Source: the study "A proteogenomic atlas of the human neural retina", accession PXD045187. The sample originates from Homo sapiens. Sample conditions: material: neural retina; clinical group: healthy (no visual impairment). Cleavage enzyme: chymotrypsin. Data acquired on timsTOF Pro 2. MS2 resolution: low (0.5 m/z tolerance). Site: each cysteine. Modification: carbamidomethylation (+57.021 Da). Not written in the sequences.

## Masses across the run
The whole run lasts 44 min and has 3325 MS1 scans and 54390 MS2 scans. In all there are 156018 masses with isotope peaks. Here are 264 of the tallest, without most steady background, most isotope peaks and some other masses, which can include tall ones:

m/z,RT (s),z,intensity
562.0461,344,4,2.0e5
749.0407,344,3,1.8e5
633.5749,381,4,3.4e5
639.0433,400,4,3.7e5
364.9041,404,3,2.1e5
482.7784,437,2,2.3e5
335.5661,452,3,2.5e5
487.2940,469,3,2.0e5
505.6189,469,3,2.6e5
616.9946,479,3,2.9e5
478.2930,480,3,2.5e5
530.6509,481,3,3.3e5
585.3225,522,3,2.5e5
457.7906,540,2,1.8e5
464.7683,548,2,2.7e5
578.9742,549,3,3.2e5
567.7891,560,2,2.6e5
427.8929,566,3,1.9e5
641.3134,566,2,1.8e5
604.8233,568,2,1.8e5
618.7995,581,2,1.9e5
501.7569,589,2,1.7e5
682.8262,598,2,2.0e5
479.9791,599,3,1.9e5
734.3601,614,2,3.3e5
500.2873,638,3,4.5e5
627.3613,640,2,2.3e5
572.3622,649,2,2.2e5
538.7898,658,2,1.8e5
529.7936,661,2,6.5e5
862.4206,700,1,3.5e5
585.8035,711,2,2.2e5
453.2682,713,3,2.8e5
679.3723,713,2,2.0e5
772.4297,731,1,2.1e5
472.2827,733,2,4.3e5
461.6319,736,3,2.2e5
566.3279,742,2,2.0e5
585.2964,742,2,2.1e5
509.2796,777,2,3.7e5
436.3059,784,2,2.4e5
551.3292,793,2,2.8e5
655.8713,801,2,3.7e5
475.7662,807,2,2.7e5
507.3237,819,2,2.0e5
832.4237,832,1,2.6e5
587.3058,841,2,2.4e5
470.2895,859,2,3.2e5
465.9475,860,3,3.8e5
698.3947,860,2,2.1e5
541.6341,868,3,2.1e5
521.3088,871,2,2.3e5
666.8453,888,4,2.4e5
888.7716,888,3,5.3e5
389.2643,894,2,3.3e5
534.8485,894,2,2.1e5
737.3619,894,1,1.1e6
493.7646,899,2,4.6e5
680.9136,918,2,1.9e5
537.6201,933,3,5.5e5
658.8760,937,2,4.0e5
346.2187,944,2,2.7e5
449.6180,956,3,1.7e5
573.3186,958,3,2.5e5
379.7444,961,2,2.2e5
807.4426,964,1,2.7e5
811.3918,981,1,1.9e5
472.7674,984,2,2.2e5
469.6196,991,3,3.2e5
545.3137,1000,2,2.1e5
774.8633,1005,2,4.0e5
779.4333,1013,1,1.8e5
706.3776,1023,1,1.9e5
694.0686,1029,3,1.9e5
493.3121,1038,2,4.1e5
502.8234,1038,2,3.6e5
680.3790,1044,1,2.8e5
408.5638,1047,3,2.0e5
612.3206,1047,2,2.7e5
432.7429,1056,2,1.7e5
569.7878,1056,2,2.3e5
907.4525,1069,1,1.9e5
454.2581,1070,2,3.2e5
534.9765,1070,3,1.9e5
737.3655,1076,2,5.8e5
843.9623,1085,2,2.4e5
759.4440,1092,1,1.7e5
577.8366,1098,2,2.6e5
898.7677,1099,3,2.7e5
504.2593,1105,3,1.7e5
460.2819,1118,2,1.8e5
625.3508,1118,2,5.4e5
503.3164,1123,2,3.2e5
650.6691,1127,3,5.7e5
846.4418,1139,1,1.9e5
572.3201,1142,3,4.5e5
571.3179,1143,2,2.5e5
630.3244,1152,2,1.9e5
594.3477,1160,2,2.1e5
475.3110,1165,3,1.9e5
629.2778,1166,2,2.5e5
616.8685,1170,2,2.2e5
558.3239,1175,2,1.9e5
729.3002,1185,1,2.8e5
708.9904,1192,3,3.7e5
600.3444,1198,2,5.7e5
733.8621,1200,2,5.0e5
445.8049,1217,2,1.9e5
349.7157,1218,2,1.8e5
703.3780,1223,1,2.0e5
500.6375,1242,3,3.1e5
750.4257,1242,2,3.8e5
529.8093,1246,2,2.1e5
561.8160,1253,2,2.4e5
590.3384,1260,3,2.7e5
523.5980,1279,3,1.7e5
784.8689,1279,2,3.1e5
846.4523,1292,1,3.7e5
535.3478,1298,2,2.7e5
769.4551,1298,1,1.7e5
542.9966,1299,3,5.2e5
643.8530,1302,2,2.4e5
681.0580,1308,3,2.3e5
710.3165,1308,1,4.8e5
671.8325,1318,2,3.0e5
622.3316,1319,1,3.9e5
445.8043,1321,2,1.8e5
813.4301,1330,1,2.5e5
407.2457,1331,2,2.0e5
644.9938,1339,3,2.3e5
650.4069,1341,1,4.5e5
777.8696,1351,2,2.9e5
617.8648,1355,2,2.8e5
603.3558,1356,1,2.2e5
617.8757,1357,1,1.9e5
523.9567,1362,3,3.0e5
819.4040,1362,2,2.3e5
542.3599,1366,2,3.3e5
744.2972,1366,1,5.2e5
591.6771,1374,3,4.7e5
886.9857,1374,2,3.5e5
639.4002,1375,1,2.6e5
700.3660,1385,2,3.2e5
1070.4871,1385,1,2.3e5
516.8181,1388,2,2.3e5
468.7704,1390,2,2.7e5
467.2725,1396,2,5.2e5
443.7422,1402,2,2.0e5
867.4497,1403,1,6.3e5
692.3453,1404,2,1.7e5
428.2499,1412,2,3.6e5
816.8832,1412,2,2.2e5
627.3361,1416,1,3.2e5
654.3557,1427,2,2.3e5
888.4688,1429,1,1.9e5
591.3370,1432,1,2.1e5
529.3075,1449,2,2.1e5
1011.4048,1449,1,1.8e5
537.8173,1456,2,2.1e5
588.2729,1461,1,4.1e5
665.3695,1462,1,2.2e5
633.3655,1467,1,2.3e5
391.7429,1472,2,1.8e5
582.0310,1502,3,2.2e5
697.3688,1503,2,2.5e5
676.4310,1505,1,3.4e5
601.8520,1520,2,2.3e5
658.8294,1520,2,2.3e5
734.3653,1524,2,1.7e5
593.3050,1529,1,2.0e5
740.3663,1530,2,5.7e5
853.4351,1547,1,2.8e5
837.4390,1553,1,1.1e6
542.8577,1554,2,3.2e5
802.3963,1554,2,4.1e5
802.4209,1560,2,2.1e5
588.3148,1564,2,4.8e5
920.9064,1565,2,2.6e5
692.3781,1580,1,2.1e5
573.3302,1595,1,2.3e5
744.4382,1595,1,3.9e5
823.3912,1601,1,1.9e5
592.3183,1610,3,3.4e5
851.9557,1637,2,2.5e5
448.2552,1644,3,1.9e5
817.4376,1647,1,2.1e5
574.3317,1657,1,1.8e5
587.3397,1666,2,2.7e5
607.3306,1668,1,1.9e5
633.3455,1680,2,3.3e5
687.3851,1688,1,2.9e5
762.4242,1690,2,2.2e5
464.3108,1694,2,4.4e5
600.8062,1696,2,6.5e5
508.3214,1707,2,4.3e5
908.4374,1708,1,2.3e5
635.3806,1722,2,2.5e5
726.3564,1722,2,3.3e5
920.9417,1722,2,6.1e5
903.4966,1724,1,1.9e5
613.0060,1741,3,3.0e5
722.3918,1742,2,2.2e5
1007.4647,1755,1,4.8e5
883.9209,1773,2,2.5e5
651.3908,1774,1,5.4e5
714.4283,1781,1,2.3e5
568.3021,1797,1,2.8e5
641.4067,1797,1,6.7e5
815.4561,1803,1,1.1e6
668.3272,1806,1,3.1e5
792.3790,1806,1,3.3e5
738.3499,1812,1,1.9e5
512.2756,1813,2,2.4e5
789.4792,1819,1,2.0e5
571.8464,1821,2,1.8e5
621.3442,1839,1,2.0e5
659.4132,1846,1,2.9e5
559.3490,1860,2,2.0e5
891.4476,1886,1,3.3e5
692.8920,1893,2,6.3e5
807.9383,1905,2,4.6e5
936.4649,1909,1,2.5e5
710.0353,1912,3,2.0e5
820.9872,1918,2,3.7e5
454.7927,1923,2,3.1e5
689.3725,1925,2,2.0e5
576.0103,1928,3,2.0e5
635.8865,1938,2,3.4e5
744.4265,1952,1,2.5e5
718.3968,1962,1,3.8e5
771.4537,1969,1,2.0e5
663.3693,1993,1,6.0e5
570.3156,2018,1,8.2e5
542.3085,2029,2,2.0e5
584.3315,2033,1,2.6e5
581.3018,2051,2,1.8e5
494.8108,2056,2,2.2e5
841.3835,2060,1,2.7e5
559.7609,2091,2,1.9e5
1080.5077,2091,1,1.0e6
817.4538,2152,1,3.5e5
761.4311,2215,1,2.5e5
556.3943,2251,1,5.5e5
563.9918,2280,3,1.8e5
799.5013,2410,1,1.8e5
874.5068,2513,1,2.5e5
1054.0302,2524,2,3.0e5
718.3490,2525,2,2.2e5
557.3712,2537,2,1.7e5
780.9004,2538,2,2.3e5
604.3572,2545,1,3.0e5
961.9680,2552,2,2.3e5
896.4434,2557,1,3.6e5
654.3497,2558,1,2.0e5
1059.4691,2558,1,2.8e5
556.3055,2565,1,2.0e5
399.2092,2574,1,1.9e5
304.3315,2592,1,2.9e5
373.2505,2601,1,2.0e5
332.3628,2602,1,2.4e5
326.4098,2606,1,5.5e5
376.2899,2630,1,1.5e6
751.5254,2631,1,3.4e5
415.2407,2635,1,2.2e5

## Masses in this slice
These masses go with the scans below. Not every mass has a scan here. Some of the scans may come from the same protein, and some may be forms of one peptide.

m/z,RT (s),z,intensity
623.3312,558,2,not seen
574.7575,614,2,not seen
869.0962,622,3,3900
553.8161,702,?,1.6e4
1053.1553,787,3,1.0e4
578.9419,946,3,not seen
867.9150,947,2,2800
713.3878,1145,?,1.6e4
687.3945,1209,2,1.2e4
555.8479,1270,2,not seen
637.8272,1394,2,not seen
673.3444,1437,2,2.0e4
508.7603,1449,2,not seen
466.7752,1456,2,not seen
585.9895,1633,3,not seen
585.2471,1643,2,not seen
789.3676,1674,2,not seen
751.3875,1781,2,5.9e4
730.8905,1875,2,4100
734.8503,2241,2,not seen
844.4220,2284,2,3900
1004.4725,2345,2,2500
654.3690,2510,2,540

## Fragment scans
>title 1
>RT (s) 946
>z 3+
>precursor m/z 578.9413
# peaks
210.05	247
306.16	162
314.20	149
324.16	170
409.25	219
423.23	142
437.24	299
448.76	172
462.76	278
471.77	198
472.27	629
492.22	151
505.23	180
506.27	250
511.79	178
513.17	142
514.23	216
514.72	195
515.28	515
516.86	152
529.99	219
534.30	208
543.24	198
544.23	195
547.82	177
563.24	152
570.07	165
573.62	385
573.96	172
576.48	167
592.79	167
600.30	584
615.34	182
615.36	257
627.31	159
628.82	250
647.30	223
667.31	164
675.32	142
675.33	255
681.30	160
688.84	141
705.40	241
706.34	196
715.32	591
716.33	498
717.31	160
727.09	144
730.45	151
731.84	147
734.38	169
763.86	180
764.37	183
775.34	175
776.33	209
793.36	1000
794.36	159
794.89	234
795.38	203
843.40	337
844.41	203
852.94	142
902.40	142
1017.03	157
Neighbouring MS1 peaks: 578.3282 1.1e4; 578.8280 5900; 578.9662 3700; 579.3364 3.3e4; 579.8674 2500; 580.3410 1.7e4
Marked peaks:
534.30 → y(4)
793.36 → y(7)
763.86 → y(13)^2
324.16 → b(3)
437.24 → b(4)
600.30 → b(5)
715.32 → b(6)
843.40 → b(7)
471.77 → b(8)^2
515.28 → b(9)^2
794.89 → b(14)^2
306.16 → b(3)-H2O
409.25 → a(4)
794.36 → y(7) isotope
844.41 → b(7) isotope
Candidates, best first:
#1 HADIYDKVSGDMQKQ (prob. 99%)

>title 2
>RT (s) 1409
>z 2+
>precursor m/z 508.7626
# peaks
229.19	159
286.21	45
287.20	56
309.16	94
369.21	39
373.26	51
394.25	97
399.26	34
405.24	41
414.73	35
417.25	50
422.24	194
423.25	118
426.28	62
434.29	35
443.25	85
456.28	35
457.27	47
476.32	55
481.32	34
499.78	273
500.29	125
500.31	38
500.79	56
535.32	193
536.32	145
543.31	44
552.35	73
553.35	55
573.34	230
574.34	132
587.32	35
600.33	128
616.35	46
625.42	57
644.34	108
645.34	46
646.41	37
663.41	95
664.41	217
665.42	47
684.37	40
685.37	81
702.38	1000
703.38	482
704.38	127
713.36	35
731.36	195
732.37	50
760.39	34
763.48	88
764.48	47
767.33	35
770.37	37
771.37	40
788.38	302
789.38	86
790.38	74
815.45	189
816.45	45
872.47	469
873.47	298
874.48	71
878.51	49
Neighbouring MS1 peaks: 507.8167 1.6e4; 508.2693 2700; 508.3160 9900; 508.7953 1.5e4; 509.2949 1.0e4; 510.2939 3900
Marked peaks:
229.19 → y(2)
286.21 → y(3)
417.25 → y(4)
573.34 → y(5)
702.38 → y(6)
815.45 → y(7)
872.47 → y(8)
600.33 → b(6)
731.36 → b(7)
788.38 → b(8)
443.25 → b(9)^2
684.37 → y(6)-H2O
685.37 → y(6)-NH3
426.28 → b(5)-H2O
713.36 → b(7)-H2O
770.37 → b(8)-H2O
771.37 → b(8)-NH3
760.39 → a(8)
499.78 → precursor-H2O^2
703.38 → y(6) isotope
732.37 → b(7) isotope
789.38 → b(8) isotope
816.45 → y(7) isotope
873.47 → y(8) isotope
Candidates, best first:
#1 GSGIERMGPL (prob. 99%)

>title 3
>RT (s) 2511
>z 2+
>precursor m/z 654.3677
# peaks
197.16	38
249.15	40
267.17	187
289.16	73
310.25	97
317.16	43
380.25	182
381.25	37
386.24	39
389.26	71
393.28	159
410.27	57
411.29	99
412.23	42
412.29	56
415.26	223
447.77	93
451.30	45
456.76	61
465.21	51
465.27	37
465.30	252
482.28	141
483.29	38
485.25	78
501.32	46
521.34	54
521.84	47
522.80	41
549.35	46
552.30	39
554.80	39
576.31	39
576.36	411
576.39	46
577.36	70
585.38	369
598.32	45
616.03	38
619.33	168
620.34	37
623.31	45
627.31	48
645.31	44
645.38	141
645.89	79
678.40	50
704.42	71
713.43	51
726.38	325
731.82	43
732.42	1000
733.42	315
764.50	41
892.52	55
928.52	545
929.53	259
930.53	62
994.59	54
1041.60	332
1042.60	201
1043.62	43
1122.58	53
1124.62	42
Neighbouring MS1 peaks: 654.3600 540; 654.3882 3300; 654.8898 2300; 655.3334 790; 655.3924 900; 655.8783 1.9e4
Marked peaks:
267.17 → y(2)
380.25 → y(3)
576.36 → y(5)
619.33 → b(6)
310.25 → b(6)^2
732.42 → b(7)
415.26 → b(8)^2
928.52 → b(9)
1041.60 → b(10)
249.15 → y(2)-H2O
1124.62 → b(11)-H2O
704.42 → a(7)
645.38 → precursor-H2O^2
381.25 → y(3) isotope
620.34 → b(6) isotope
733.42 → b(7) isotope
929.53 → b(9) isotope
1042.60 → b(10) isotope
Candidates, best first:
#1 IHPDGVIPVLTF (prob. 99%)

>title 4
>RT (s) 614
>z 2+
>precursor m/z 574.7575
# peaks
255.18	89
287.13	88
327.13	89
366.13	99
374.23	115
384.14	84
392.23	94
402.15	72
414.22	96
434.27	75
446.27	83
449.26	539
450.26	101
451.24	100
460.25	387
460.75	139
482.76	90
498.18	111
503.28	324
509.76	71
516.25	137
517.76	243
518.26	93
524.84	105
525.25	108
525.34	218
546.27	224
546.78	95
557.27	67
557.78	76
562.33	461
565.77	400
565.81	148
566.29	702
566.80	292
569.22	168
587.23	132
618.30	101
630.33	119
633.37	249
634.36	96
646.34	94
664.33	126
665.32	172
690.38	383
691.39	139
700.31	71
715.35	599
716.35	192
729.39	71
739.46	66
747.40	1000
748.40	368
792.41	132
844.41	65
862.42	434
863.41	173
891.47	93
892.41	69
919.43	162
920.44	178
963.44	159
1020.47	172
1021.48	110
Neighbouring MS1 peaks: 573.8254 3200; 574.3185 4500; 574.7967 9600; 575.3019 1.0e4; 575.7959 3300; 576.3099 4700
Marked peaks:
646.34 → y(7)
747.40 → y(8)
862.42 → y(9)
963.44 → y(10)
1020.47 → y(11)
287.13 → b(3)
402.15 → b(4)
503.28 → b(5)
618.30 → b(6)
792.41 → b(8)
920.44 → b(10)
729.39 → y(8)-H2O
844.41 → y(9)-H2O
384.14 → b(4)-H2O
374.23 → a(4)
565.77 → precursor-H2O^2
748.40 → y(8) isotope
863.41 → y(9) isotope
1021.48 → y(11) isotope
Candidates, best first:
#1 QGTDTDSSGAPL (prob. 95%)

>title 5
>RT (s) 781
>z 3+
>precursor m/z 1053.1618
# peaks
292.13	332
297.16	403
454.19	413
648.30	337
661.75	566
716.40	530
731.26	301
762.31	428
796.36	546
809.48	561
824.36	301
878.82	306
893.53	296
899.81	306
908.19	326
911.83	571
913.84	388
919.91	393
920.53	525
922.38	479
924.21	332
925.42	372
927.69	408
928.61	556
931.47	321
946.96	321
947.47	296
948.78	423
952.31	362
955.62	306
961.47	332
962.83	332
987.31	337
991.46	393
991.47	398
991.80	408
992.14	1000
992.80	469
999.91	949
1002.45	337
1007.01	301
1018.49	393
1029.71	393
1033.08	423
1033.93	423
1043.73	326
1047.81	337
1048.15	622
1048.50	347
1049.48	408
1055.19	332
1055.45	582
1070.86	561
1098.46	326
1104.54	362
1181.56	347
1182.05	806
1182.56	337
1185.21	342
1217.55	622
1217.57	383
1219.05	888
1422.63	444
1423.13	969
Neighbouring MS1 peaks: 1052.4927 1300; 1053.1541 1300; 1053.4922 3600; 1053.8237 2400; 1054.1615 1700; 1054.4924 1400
Marked peaks:
796.36 → y(8)
924.21 → y(9)
927.69 → y(18)^2
991.47 → y(19)^2
1217.55 → y(23)^2
1182.05 → b(23)^2
Candidates, best first:
#1 GQQPAATAPTRPQDGNKPTETSQPQSSTGGY (prob. 60%)

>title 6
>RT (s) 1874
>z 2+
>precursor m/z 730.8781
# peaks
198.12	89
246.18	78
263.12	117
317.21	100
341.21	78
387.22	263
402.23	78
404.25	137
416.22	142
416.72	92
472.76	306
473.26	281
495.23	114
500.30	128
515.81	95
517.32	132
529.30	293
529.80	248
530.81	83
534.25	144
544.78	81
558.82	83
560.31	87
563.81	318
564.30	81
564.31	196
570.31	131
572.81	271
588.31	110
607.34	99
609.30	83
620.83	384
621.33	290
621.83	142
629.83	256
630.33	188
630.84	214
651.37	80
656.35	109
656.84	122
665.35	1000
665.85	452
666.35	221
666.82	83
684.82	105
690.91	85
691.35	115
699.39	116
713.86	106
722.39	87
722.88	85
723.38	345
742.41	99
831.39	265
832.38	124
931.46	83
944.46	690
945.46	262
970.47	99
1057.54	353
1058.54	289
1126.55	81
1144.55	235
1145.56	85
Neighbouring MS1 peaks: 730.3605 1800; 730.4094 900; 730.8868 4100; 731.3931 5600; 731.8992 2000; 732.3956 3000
Marked peaks:
317.21 → y(3)
404.25 → y(4)
517.32 → y(5)
630.33 → y(6)
588.31 → b(5)
831.39 → b(7)
944.46 → b(8)
472.76 → b(8)^2
1057.54 → b(9)
1144.55 → b(10)
665.35 → b(12)^2
387.22 → y(4)-NH3
500.30 → y(5)-NH3
742.41 → y(7)-NH3
570.31 → b(5)-H2O
1126.55 → b(10)-H2O
560.31 → a(5)
832.38 → b(7) isotope
945.46 → b(8) isotope
1058.54 → b(9) isotope
1145.56 → b(10) isotope
Candidates, best first:
#1 NM(+15.99)GRINEILSNAL (prob. 99%)

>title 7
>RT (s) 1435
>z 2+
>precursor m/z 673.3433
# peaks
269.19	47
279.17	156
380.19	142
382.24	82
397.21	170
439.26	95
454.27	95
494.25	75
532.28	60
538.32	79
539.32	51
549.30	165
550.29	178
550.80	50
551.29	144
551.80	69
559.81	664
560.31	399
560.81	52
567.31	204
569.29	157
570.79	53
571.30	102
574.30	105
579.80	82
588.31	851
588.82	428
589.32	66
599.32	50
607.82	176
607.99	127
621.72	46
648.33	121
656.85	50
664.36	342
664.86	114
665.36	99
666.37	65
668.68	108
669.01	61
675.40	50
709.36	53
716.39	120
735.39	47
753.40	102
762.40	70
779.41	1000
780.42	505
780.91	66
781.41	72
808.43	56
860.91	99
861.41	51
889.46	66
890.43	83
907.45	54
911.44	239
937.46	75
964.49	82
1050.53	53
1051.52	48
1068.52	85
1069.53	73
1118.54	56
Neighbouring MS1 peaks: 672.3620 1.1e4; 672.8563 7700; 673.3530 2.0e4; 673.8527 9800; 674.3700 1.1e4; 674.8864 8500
Marked peaks:
269.19 → y(2)
454.27 → y(4)
569.29 → y(5)
779.41 → y(7)
907.45 → y(8)
964.49 → y(9)
1118.54 → y(11)
559.81 → y(11)^2
588.31 → y(12)^2
382.24 → b(5)
439.26 → b(6)
567.31 → b(7)
607.82 → b(13)^2
762.40 → y(7)-NH3
889.46 → y(8)-H2O
890.43 → y(8)-NH3
549.30 → b(7)-H2O
550.29 → b(7)-NH3
780.42 → y(7) isotope
Candidates, best first:
#1 GLGPGGQPIDANHL (prob. 99%)

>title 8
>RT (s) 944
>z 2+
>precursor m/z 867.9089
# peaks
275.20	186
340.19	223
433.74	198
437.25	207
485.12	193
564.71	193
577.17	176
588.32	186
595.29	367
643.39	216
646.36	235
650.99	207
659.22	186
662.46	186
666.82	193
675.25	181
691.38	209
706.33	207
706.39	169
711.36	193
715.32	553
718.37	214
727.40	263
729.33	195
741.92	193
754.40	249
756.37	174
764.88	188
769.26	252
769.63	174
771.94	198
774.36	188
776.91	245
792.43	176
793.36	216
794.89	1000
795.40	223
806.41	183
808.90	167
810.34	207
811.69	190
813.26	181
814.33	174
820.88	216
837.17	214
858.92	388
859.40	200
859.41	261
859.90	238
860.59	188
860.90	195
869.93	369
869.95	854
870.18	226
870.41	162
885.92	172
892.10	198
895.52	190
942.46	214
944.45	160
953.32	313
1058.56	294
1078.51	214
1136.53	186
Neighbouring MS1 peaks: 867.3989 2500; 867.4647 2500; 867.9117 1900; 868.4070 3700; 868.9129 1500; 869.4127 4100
Same neutral mass as scan 1, at another charge and at about the same time. Shared peaks include that scan's b(4), b(6), b(14)^2 and y(7).
Marked peaks:
275.20 → y(2)
706.33 → y(6)
793.36 → y(7)
437.25 → b(4)
715.32 → b(6)
942.46 → b(8)
794.89 → b(14)^2
858.92 → precursor-H2O^2
Candidates, best first:
#1 HADIYDKVSGDMQKQ (prob. 80%)

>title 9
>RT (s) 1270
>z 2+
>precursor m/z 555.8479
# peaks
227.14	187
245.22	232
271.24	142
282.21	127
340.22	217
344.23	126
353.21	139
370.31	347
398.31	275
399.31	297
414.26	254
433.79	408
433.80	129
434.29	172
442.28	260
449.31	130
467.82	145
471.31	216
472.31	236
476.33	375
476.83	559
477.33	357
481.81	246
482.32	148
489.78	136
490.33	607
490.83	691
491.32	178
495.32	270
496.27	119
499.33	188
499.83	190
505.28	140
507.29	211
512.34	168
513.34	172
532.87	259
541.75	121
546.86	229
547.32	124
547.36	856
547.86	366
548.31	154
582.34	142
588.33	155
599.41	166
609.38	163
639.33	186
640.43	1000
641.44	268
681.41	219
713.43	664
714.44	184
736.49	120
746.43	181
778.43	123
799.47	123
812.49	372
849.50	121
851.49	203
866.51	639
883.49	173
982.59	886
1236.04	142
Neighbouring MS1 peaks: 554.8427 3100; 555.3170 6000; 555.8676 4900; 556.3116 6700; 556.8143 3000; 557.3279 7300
Marked peaks:
245.22 → y(2)
471.31 → y(4)
599.41 → y(5)
713.43 → y(6)
812.49 → y(7)
982.59 → y(9)
398.31 → b(4)
512.34 → b(5)
640.43 → b(6)
866.51 → b(8)
433.79 → b(8)^2
490.33 → b(9)^2
227.14 → y(2)-H2O
582.34 → y(5)-NH3
282.21 → b(3)-NH3
495.32 → b(5)-NH3
849.50 → b(8)-NH3
271.24 → a(3)
370.31 → a(4)
546.86 → precursor-H2O^2
496.27 → b(5)-NH3 isotope
641.44 → b(6) isotope
714.44 → y(6) isotope
Candidates, best first:
#1 KGLVNKPELL (prob. 99%)

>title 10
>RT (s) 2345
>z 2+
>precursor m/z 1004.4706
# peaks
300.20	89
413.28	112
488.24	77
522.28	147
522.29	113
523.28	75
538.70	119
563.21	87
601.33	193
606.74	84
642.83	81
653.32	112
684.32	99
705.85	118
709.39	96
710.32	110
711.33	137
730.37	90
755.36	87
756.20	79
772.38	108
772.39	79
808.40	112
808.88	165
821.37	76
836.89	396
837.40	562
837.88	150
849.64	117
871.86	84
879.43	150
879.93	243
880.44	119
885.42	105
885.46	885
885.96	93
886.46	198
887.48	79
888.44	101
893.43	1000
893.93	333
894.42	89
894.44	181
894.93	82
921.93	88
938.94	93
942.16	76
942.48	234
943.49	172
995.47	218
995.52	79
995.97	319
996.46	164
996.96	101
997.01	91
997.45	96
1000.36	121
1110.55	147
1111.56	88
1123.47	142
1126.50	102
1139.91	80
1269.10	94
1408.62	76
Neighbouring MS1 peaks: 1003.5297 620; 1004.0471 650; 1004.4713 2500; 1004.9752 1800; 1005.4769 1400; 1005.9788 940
Marked peaks:
522.28 → y(5)
653.32 → y(6)
710.32 → y(7)
1123.47 → y(12)
300.20 → b(3)
413.28 → b(4)
601.33 → b(6)
772.38 → b(8)
885.46 → b(9)
942.48 → b(10)
1110.55 → b(12)
808.40 → b(17)^2
836.89 → b(18)^2
893.43 → b(19)^2
921.93 → b(20)^2
755.36 → b(8)-NH3
995.47 → precursor-H2O^2
943.49 → b(10) isotope
1111.56 → b(12) isotope
Candidates, best first:
#1 NKGIGMGNIGPAGMGMEGIGF (prob. 98%)

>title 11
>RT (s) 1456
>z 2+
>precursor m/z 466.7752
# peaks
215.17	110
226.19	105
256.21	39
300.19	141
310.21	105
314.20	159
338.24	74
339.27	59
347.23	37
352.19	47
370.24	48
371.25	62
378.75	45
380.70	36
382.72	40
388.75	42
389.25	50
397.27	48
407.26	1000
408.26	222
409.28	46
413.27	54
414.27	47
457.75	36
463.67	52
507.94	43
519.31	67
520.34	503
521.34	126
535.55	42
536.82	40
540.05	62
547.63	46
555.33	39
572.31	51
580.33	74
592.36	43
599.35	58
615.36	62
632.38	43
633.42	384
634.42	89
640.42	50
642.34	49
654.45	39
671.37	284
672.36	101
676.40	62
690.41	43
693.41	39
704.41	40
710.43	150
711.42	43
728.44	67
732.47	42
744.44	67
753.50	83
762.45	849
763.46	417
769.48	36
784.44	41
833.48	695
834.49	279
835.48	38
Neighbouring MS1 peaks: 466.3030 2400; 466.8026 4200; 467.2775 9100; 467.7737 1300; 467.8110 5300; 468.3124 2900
Marked peaks:
310.21 → y(2)
407.26 → y(3)
520.34 → y(4)
633.42 → y(5)
762.45 → y(6)
833.48 → y(7)
300.19 → b(3)
413.27 → b(4)
389.25 → y(3)-H2O
744.44 → y(6)-H2O
408.26 → y(3) isotope
521.34 → y(4) isotope
634.42 → y(5) isotope
763.46 → y(6) isotope
834.49 → y(7) isotope
Candidates, best first:
#1 VAEILPKY (prob. 99%)

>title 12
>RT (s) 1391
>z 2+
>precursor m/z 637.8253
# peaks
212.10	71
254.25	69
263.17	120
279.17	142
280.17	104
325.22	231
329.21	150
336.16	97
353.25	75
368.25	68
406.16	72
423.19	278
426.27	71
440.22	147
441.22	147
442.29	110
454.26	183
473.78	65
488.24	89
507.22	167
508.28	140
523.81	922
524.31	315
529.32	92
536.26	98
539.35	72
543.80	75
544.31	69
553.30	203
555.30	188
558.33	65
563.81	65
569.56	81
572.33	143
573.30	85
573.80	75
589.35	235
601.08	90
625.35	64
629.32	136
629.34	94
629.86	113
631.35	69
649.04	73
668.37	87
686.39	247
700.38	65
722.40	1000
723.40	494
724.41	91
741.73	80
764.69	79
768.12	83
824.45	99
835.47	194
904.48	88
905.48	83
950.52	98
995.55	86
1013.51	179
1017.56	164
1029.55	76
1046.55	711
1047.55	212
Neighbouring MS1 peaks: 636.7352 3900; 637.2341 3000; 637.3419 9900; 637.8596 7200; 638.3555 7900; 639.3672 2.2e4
Marked peaks:
625.35 → y(5)
722.40 → y(6)
835.47 → y(7)
1046.55 → y(9)
523.81 → y(9)^2
440.22 → b(4)
553.30 → b(5)
1029.55 → y(9)-NH3
212.10 → b(2)-NH3
423.19 → b(4)-NH3
536.26 → b(5)-NH3
723.40 → y(6) isotope
1047.55 → y(9) isotope
Candidates, best first:
#1 NNPNIPNEIIH (prob. 99%)

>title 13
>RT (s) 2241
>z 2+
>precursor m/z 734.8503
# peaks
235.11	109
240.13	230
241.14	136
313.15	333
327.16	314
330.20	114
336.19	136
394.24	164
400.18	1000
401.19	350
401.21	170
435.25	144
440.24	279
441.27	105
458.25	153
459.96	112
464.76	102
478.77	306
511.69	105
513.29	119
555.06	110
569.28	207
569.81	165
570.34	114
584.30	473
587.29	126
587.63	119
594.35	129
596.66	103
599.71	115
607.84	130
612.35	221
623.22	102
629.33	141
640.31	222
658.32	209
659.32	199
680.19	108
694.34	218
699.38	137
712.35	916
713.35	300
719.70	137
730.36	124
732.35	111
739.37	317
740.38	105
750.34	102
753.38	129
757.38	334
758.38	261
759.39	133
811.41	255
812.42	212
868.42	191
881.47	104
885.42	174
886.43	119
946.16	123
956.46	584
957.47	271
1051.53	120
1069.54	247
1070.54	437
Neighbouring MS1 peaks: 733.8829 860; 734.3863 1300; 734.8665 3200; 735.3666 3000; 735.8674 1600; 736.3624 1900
Marked peaks:
313.15 → y(2)
400.18 → y(3)
513.29 → y(4)
584.30 → y(5)
712.35 → y(6)
811.41 → y(7)
458.25 → b(4)
587.29 → b(5)
658.32 → b(6)
757.38 → b(7)
885.42 → b(8)
956.46 → b(9)
1069.54 → b(10)
694.34 → y(6)-H2O
240.13 → b(2)-H2O
327.16 → b(3)-H2O
440.24 → b(4)-H2O
569.28 → b(5)-H2O
640.31 → b(6)-H2O
739.37 → b(7)-H2O
868.42 → b(8)-NH3
1051.53 → b(10)-H2O
401.19 → y(3) isotope
713.35 → y(6) isotope
886.43 → b(8) isotope
957.47 → b(9) isotope
Candidates, best first:
#1 EQSIEAVQAISM(+15.99)F (prob. 99%)

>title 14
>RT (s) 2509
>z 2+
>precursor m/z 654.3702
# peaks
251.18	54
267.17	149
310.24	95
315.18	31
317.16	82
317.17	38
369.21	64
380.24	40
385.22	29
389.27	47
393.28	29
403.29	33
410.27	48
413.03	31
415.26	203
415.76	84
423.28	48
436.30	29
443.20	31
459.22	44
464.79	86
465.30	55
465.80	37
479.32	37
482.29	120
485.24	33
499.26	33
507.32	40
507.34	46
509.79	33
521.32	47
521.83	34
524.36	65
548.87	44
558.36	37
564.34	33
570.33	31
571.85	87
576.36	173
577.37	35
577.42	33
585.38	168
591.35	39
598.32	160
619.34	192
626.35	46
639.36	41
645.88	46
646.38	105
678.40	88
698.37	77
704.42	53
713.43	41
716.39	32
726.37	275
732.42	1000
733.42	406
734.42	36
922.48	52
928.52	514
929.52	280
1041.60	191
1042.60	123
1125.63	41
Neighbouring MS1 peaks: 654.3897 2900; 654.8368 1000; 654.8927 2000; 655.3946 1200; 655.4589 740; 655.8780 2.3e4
The same precursor as scan 3 and at about the same time. Recurring here: that scan's b(6)^2, b(7), b(8)^2, b(9), b(10), y(2), y(3) and y(5).
Marked peaks:
267.17 → y(2)
380.24 → y(3)
479.32 → y(4)
576.36 → y(5)
598.32 → y(11)^2
251.18 → b(2)
619.34 → b(6)
310.24 → b(6)^2
732.42 → b(7)
415.26 → b(8)^2
928.52 → b(9)
464.79 → b(9)^2
1041.60 → b(10)
571.85 → b(11)^2
558.36 → y(5)-H2O
591.35 → a(6)
704.42 → a(7)
577.37 → y(5) isotope
733.42 → b(7) isotope
929.52 → b(9) isotope
1042.60 → b(10) isotope
Candidates, best first:
#1 IHPDGVIPVLTF (prob. 99%)

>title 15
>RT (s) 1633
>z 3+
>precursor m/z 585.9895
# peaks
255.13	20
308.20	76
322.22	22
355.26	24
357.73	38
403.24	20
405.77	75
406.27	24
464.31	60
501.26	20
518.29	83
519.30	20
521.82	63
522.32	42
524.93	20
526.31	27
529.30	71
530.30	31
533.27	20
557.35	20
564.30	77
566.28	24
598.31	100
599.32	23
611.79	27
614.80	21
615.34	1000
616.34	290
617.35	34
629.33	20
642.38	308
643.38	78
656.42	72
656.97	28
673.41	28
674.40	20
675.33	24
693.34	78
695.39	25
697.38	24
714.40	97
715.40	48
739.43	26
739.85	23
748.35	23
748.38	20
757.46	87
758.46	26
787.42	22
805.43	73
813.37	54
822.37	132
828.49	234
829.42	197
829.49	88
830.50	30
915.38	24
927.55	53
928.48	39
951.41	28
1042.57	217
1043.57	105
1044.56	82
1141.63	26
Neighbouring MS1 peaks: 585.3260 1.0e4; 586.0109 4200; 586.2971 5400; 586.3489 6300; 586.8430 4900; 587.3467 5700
Marked peaks:
518.29 → y(4)
615.34 → y(5)
308.20 → y(5)^2
714.40 → y(6)
357.73 → y(6)^2
829.42 → y(7)
656.42 → b(6)
757.46 → b(7)
828.49 → b(8)
927.55 → b(9)
464.31 → b(9)^2
1042.57 → b(10)
521.82 → b(10)^2
1141.63 → b(11)
501.26 → y(4)-NH3
697.38 → y(6)-NH3
526.31 → b(5)-NH3
598.31 → y(5)-NH3 or y(11)-H2O^2
519.30 → y(4) isotope
616.34 → y(5) isotope
715.40 → y(6) isotope
758.46 → b(7) isotope
1043.57 → b(10) isotope
Candidates, best first:
#1 KSLVDLTAVDVPTRQN (prob. 99%)

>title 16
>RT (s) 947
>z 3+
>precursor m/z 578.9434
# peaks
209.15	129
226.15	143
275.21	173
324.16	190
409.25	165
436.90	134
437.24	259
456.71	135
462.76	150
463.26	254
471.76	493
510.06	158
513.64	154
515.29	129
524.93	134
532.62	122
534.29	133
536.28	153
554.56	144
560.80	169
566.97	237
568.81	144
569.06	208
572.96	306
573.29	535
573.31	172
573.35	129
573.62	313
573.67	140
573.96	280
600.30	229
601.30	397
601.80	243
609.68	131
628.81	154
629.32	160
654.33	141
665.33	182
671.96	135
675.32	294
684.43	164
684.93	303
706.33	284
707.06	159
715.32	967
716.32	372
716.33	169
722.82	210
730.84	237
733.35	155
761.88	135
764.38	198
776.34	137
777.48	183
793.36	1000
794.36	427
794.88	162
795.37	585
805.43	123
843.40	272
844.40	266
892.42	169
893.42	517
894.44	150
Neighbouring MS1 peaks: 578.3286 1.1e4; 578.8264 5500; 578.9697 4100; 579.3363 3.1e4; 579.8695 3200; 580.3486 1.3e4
The same precursor as scan 1 and at about the same time. Recurring here: scan 1's b(5), b(6), b(7), b(8)^2, b(9)^2, b(14)^2, y(4) and y(7).
Marked peaks:
275.21 → y(2)
534.29 → y(4)
706.33 → y(6)
793.36 → y(7)
892.42 → y(8)
209.15 → b(2)
324.16 → b(3)
437.24 → b(4)
600.30 → b(5)
715.32 → b(6)
843.40 → b(7)
471.76 → b(8)^2
515.29 → b(9)^2
601.30 → b(11)^2
730.84 → b(13)^2
795.37 → b(14)^2
409.25 → a(4)
573.29 → precursor-H2O^3
716.32 → b(6) isotope
794.36 → y(7) isotope
Candidates, best first:
#1 HADIYDKVSGDMQKQ (prob. 99%)

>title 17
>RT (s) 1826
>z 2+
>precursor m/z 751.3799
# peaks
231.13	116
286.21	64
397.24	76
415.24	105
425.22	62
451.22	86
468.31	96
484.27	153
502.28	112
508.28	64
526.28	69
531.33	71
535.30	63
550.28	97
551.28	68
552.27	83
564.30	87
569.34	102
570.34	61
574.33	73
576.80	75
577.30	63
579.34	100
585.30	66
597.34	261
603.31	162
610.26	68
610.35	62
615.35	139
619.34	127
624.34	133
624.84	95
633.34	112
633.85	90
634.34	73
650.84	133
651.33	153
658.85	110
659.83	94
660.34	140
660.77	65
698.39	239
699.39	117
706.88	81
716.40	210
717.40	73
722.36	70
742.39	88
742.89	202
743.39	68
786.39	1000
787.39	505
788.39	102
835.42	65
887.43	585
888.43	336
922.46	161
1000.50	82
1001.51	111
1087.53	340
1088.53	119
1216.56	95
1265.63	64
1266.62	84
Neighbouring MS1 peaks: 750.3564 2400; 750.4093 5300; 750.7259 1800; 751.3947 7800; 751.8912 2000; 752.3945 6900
Marked peaks:
574.33 → y(5)
786.39 → y(7)
887.43 → y(8)
1000.50 → y(9)
1087.53 → y(10)
1216.56 → y(11)
286.21 → b(3)
415.24 → b(4)
502.28 → b(5)
615.35 → b(6)
716.40 → b(7)
1265.63 → b(12)
633.34 → b(12)^2
535.30 → y(10)-H2O^2
706.88 → y(13)-H2O^2
397.24 → b(4)-H2O
484.27 → b(5)-H2O
597.34 → b(6)-H2O
698.39 → b(7)-H2O
742.39 → precursor-H2O^2
699.39 → b(7)-H2O isotope
717.40 → b(7) isotope
787.39 → y(7) isotope
888.43 → y(8) isotope
1088.53 → y(10) isotope
Candidates, best first:
#1 ALTESLTPDHTVAF (prob. 99%)

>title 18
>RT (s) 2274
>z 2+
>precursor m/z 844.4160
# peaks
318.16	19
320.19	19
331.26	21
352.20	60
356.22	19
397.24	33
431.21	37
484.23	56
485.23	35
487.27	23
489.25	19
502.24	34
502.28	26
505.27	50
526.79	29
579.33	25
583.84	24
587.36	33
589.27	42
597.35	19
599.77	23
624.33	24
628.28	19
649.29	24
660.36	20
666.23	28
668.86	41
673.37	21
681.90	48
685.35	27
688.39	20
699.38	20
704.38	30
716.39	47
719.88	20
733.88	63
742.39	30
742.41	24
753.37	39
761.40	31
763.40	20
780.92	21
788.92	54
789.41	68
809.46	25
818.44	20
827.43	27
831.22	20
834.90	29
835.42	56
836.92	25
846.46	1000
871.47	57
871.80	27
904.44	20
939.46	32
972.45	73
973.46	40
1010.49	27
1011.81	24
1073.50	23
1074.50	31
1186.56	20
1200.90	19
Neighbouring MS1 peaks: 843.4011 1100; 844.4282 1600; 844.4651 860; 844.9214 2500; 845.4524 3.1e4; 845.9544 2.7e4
Against scan 17, the neutral mass is about 186.07 Da heavier. The peaks in common include that scan's b(5) and b(7). Shifted by that mass: scan 17's y(7) to 972.45 (y(8) here), y(8) to 1073.50 (y(9) here).
Marked peaks:
352.20 → y(2)
972.45 → y(8)
1073.50 → y(9)
502.24 → b(5)
716.39 → b(7)
397.24 → b(4)-H2O
484.23 → b(5)-H2O
587.36 → a(6)
973.46 → y(8) isotope
Candidates, best first:
#1 ALTESLTPDHTVAFW (prob. 90%)

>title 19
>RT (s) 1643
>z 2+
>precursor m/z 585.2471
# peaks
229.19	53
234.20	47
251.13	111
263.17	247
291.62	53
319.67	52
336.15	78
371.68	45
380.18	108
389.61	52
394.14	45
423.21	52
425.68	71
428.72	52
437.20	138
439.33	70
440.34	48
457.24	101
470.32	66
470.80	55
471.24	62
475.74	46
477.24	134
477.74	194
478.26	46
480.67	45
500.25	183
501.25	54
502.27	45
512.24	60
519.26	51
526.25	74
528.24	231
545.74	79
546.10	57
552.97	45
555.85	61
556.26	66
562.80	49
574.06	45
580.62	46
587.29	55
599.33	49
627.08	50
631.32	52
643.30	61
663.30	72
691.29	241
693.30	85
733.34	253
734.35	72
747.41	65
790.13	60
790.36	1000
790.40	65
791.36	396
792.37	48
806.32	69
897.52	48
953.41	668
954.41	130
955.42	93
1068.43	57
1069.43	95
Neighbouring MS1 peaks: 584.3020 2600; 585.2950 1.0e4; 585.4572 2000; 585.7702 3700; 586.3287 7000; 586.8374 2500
Marked peaks:
263.17 → y(2)
457.24 → y(4)
733.34 → y(6)
790.36 → y(7)
953.41 → y(8)
477.24 → y(8)^2
1068.43 → y(9)
380.18 → b(3)
437.20 → b(4)
439.33 → y(4)-H2O
556.26 → a(5)
734.35 → y(6) isotope
954.41 → y(8) isotope
Candidates, best first:
#1 TDYGFEGHPF (prob. 99%)

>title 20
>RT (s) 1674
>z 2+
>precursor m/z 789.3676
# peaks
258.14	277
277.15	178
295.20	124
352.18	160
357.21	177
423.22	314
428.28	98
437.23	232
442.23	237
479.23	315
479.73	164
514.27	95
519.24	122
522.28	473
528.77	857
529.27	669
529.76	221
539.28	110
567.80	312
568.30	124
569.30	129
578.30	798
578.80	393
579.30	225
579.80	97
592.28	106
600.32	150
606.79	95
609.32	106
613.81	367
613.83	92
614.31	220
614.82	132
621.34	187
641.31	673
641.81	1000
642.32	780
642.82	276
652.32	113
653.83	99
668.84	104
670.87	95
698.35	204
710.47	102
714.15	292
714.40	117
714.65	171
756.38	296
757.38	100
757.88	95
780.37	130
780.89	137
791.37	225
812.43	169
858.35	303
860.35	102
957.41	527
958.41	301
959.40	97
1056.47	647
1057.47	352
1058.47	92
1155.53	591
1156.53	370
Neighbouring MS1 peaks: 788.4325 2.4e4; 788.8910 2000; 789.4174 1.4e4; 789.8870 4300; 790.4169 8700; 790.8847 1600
Marked peaks:
295.20 → y(2)
352.18 → y(3)
423.22 → y(4)
522.28 → y(5)
621.34 → y(6)
858.35 → b(8)
957.41 → b(9)
479.23 → b(9)^2
1056.47 → b(10)
528.77 → b(10)^2
1155.53 → b(11)
578.30 → b(11)^2
613.81 → b(12)^2
642.32 → b(13)^2
277.15 → y(2)-H2O
780.37 → precursor-H2O^2
958.41 → b(9) isotope
1057.47 → b(10) isotope
1156.53 → b(11) isotope
Candidates, best first:
#1 HCGVTTSDVVVAGEF (prob. 90%)

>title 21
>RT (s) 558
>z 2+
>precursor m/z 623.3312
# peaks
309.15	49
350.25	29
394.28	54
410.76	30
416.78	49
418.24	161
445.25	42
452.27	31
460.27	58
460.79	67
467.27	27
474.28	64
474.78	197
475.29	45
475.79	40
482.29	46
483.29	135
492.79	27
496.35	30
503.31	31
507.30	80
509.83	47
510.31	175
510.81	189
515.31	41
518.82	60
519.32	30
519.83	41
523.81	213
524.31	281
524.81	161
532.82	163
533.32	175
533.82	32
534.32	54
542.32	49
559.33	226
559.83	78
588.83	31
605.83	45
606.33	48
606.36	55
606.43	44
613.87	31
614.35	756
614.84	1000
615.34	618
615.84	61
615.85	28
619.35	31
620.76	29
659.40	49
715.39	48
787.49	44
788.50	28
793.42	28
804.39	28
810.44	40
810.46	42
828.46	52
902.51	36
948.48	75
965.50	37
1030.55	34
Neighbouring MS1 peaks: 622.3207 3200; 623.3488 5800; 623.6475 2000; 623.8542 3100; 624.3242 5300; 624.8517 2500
Marked peaks:
418.24 → y(3)
659.40 → y(5)
787.49 → y(6)
902.51 → y(7)
1030.55 → y(8)
715.39 → b(6)
828.46 → b(7)
965.50 → b(8)
483.29 → b(8)^2
532.82 → b(9)^2
810.46 → b(7)-H2O
948.48 → b(8)-NH3
559.33 → y(9)^2 or a(5)
614.35 → precursor-H2O^2
788.50 → y(6) isotope
Candidates, best first:
#1 QSQDKKIHVY (prob. 99%)

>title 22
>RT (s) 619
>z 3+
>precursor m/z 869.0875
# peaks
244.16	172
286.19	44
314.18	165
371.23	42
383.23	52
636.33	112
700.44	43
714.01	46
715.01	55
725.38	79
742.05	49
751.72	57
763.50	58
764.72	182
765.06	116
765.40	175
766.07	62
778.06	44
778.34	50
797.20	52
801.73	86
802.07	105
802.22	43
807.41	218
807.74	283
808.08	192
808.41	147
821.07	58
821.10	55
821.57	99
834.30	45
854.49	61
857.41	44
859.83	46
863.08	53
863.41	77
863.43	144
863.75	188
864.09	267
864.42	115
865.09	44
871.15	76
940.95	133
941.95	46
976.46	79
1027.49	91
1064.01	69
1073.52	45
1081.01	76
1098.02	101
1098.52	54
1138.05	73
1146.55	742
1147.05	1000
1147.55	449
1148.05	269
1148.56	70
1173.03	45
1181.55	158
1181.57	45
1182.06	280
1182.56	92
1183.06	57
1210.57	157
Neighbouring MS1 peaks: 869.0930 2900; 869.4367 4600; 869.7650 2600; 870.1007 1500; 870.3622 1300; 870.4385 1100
Marked peaks:
244.16 → y(2)
940.95 → y(17)^2
976.46 → y(18)^2
1027.49 → y(19)^2
1098.02 → y(21)^2
1147.05 → y(22)^2
764.72 → y(22)^3
1210.57 → y(23)^2
807.74 → y(23)^3
314.18 → b(3)
725.38 → b(8)
1182.06 → b(23)^2
636.33 → b(7)-H2O
286.19 → a(3)
863.43 → precursor-H2O^3
Candidates, best first:
#1 GQQPAATAPTRPQDGNKPTETSQPQ (prob. 90%)

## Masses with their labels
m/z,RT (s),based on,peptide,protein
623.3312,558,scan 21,QSQDKKIHVY,PHPT1
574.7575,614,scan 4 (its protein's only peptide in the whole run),QGTDTDSSGAPL,KDF1 (or a close relative) (rests on one peptide)
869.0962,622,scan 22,GQQPAATAPTRPQDGNKPTETSQPQ,EWSR1
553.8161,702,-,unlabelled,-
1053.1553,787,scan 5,GQQPAATAPTRPQDGNKPTETSQPQSSTGGY (uncertain),"EWSR1, if the peptide is right"
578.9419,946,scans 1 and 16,HADIYDKVSGDMQKQ,PHPT1
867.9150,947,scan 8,HADIYDKVSGDMQKQ (uncertain),"PHPT1, if the peptide is right"
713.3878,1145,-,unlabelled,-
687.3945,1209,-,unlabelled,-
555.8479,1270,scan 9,KGLVNKPELL,ARPIN
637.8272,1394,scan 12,NNPNIPNEIIH,HNRNPM
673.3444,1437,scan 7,GLGPGGQPIDANHL,HNRNPM
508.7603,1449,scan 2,GSGIERMGPL,HNRNPM
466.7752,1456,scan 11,VAEILPKY,NDUFS3
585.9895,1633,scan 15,KSLVDLTAVDVPTRQN,NDUFS3
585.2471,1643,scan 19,TDYGFEGHPF,NDUFS3
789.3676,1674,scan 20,HCGVTTSDVVVAGEF,"Chymotrypsinogen A (P00766) of Bos taurus, a contaminant"
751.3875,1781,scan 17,ALTESLTPDHTVAF,ARPIN
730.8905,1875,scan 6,NM(+15.99)GRINEILSNAL,HNRNPM
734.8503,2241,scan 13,EQSIEAVQAISM(+15.99)F,HNRNPM
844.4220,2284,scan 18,ALTESLTPDHTVAFW,ARPIN
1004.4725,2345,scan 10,NKGIGMGNIGPAGMGMEGIGF,HNRNPM
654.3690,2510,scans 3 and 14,IHPDGVIPVLTF,NDUFS3

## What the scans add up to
- Scans 1, 16 and 21: 2 peptides of 14 kDa phosphohistidine phosphatase (PHPT1, Q9NRX4). These scans cover residues 53-67 and 82-91 of its 125 residues. Scan 8 may belong here too.
- Scans 2, 6, 7, 10, 12 and 13: 6 peptides of Heterogeneous nuclear ribonucleoprotein M (HNRNPM, P52272). These scans cover residues 185-195, 252-264, 307-341, 368-380 and 451-460 of its 730 residues.
- Scans 3, 11, 14, 15 and 19: 4 peptides of NADH dehydrogenase [ubiquinone] iron-sulfur protein 3, mitochondrial (NDUFS3, O75489). These scans cover residues 65-72, 88-99, 109-124 and 189-198 of its 264 residues.
- Scans 9, 17 and 18: 3 peptides of Arpin (ARPIN, Q7Z6K5). These scans cover residues 117-141 of its 226 residues.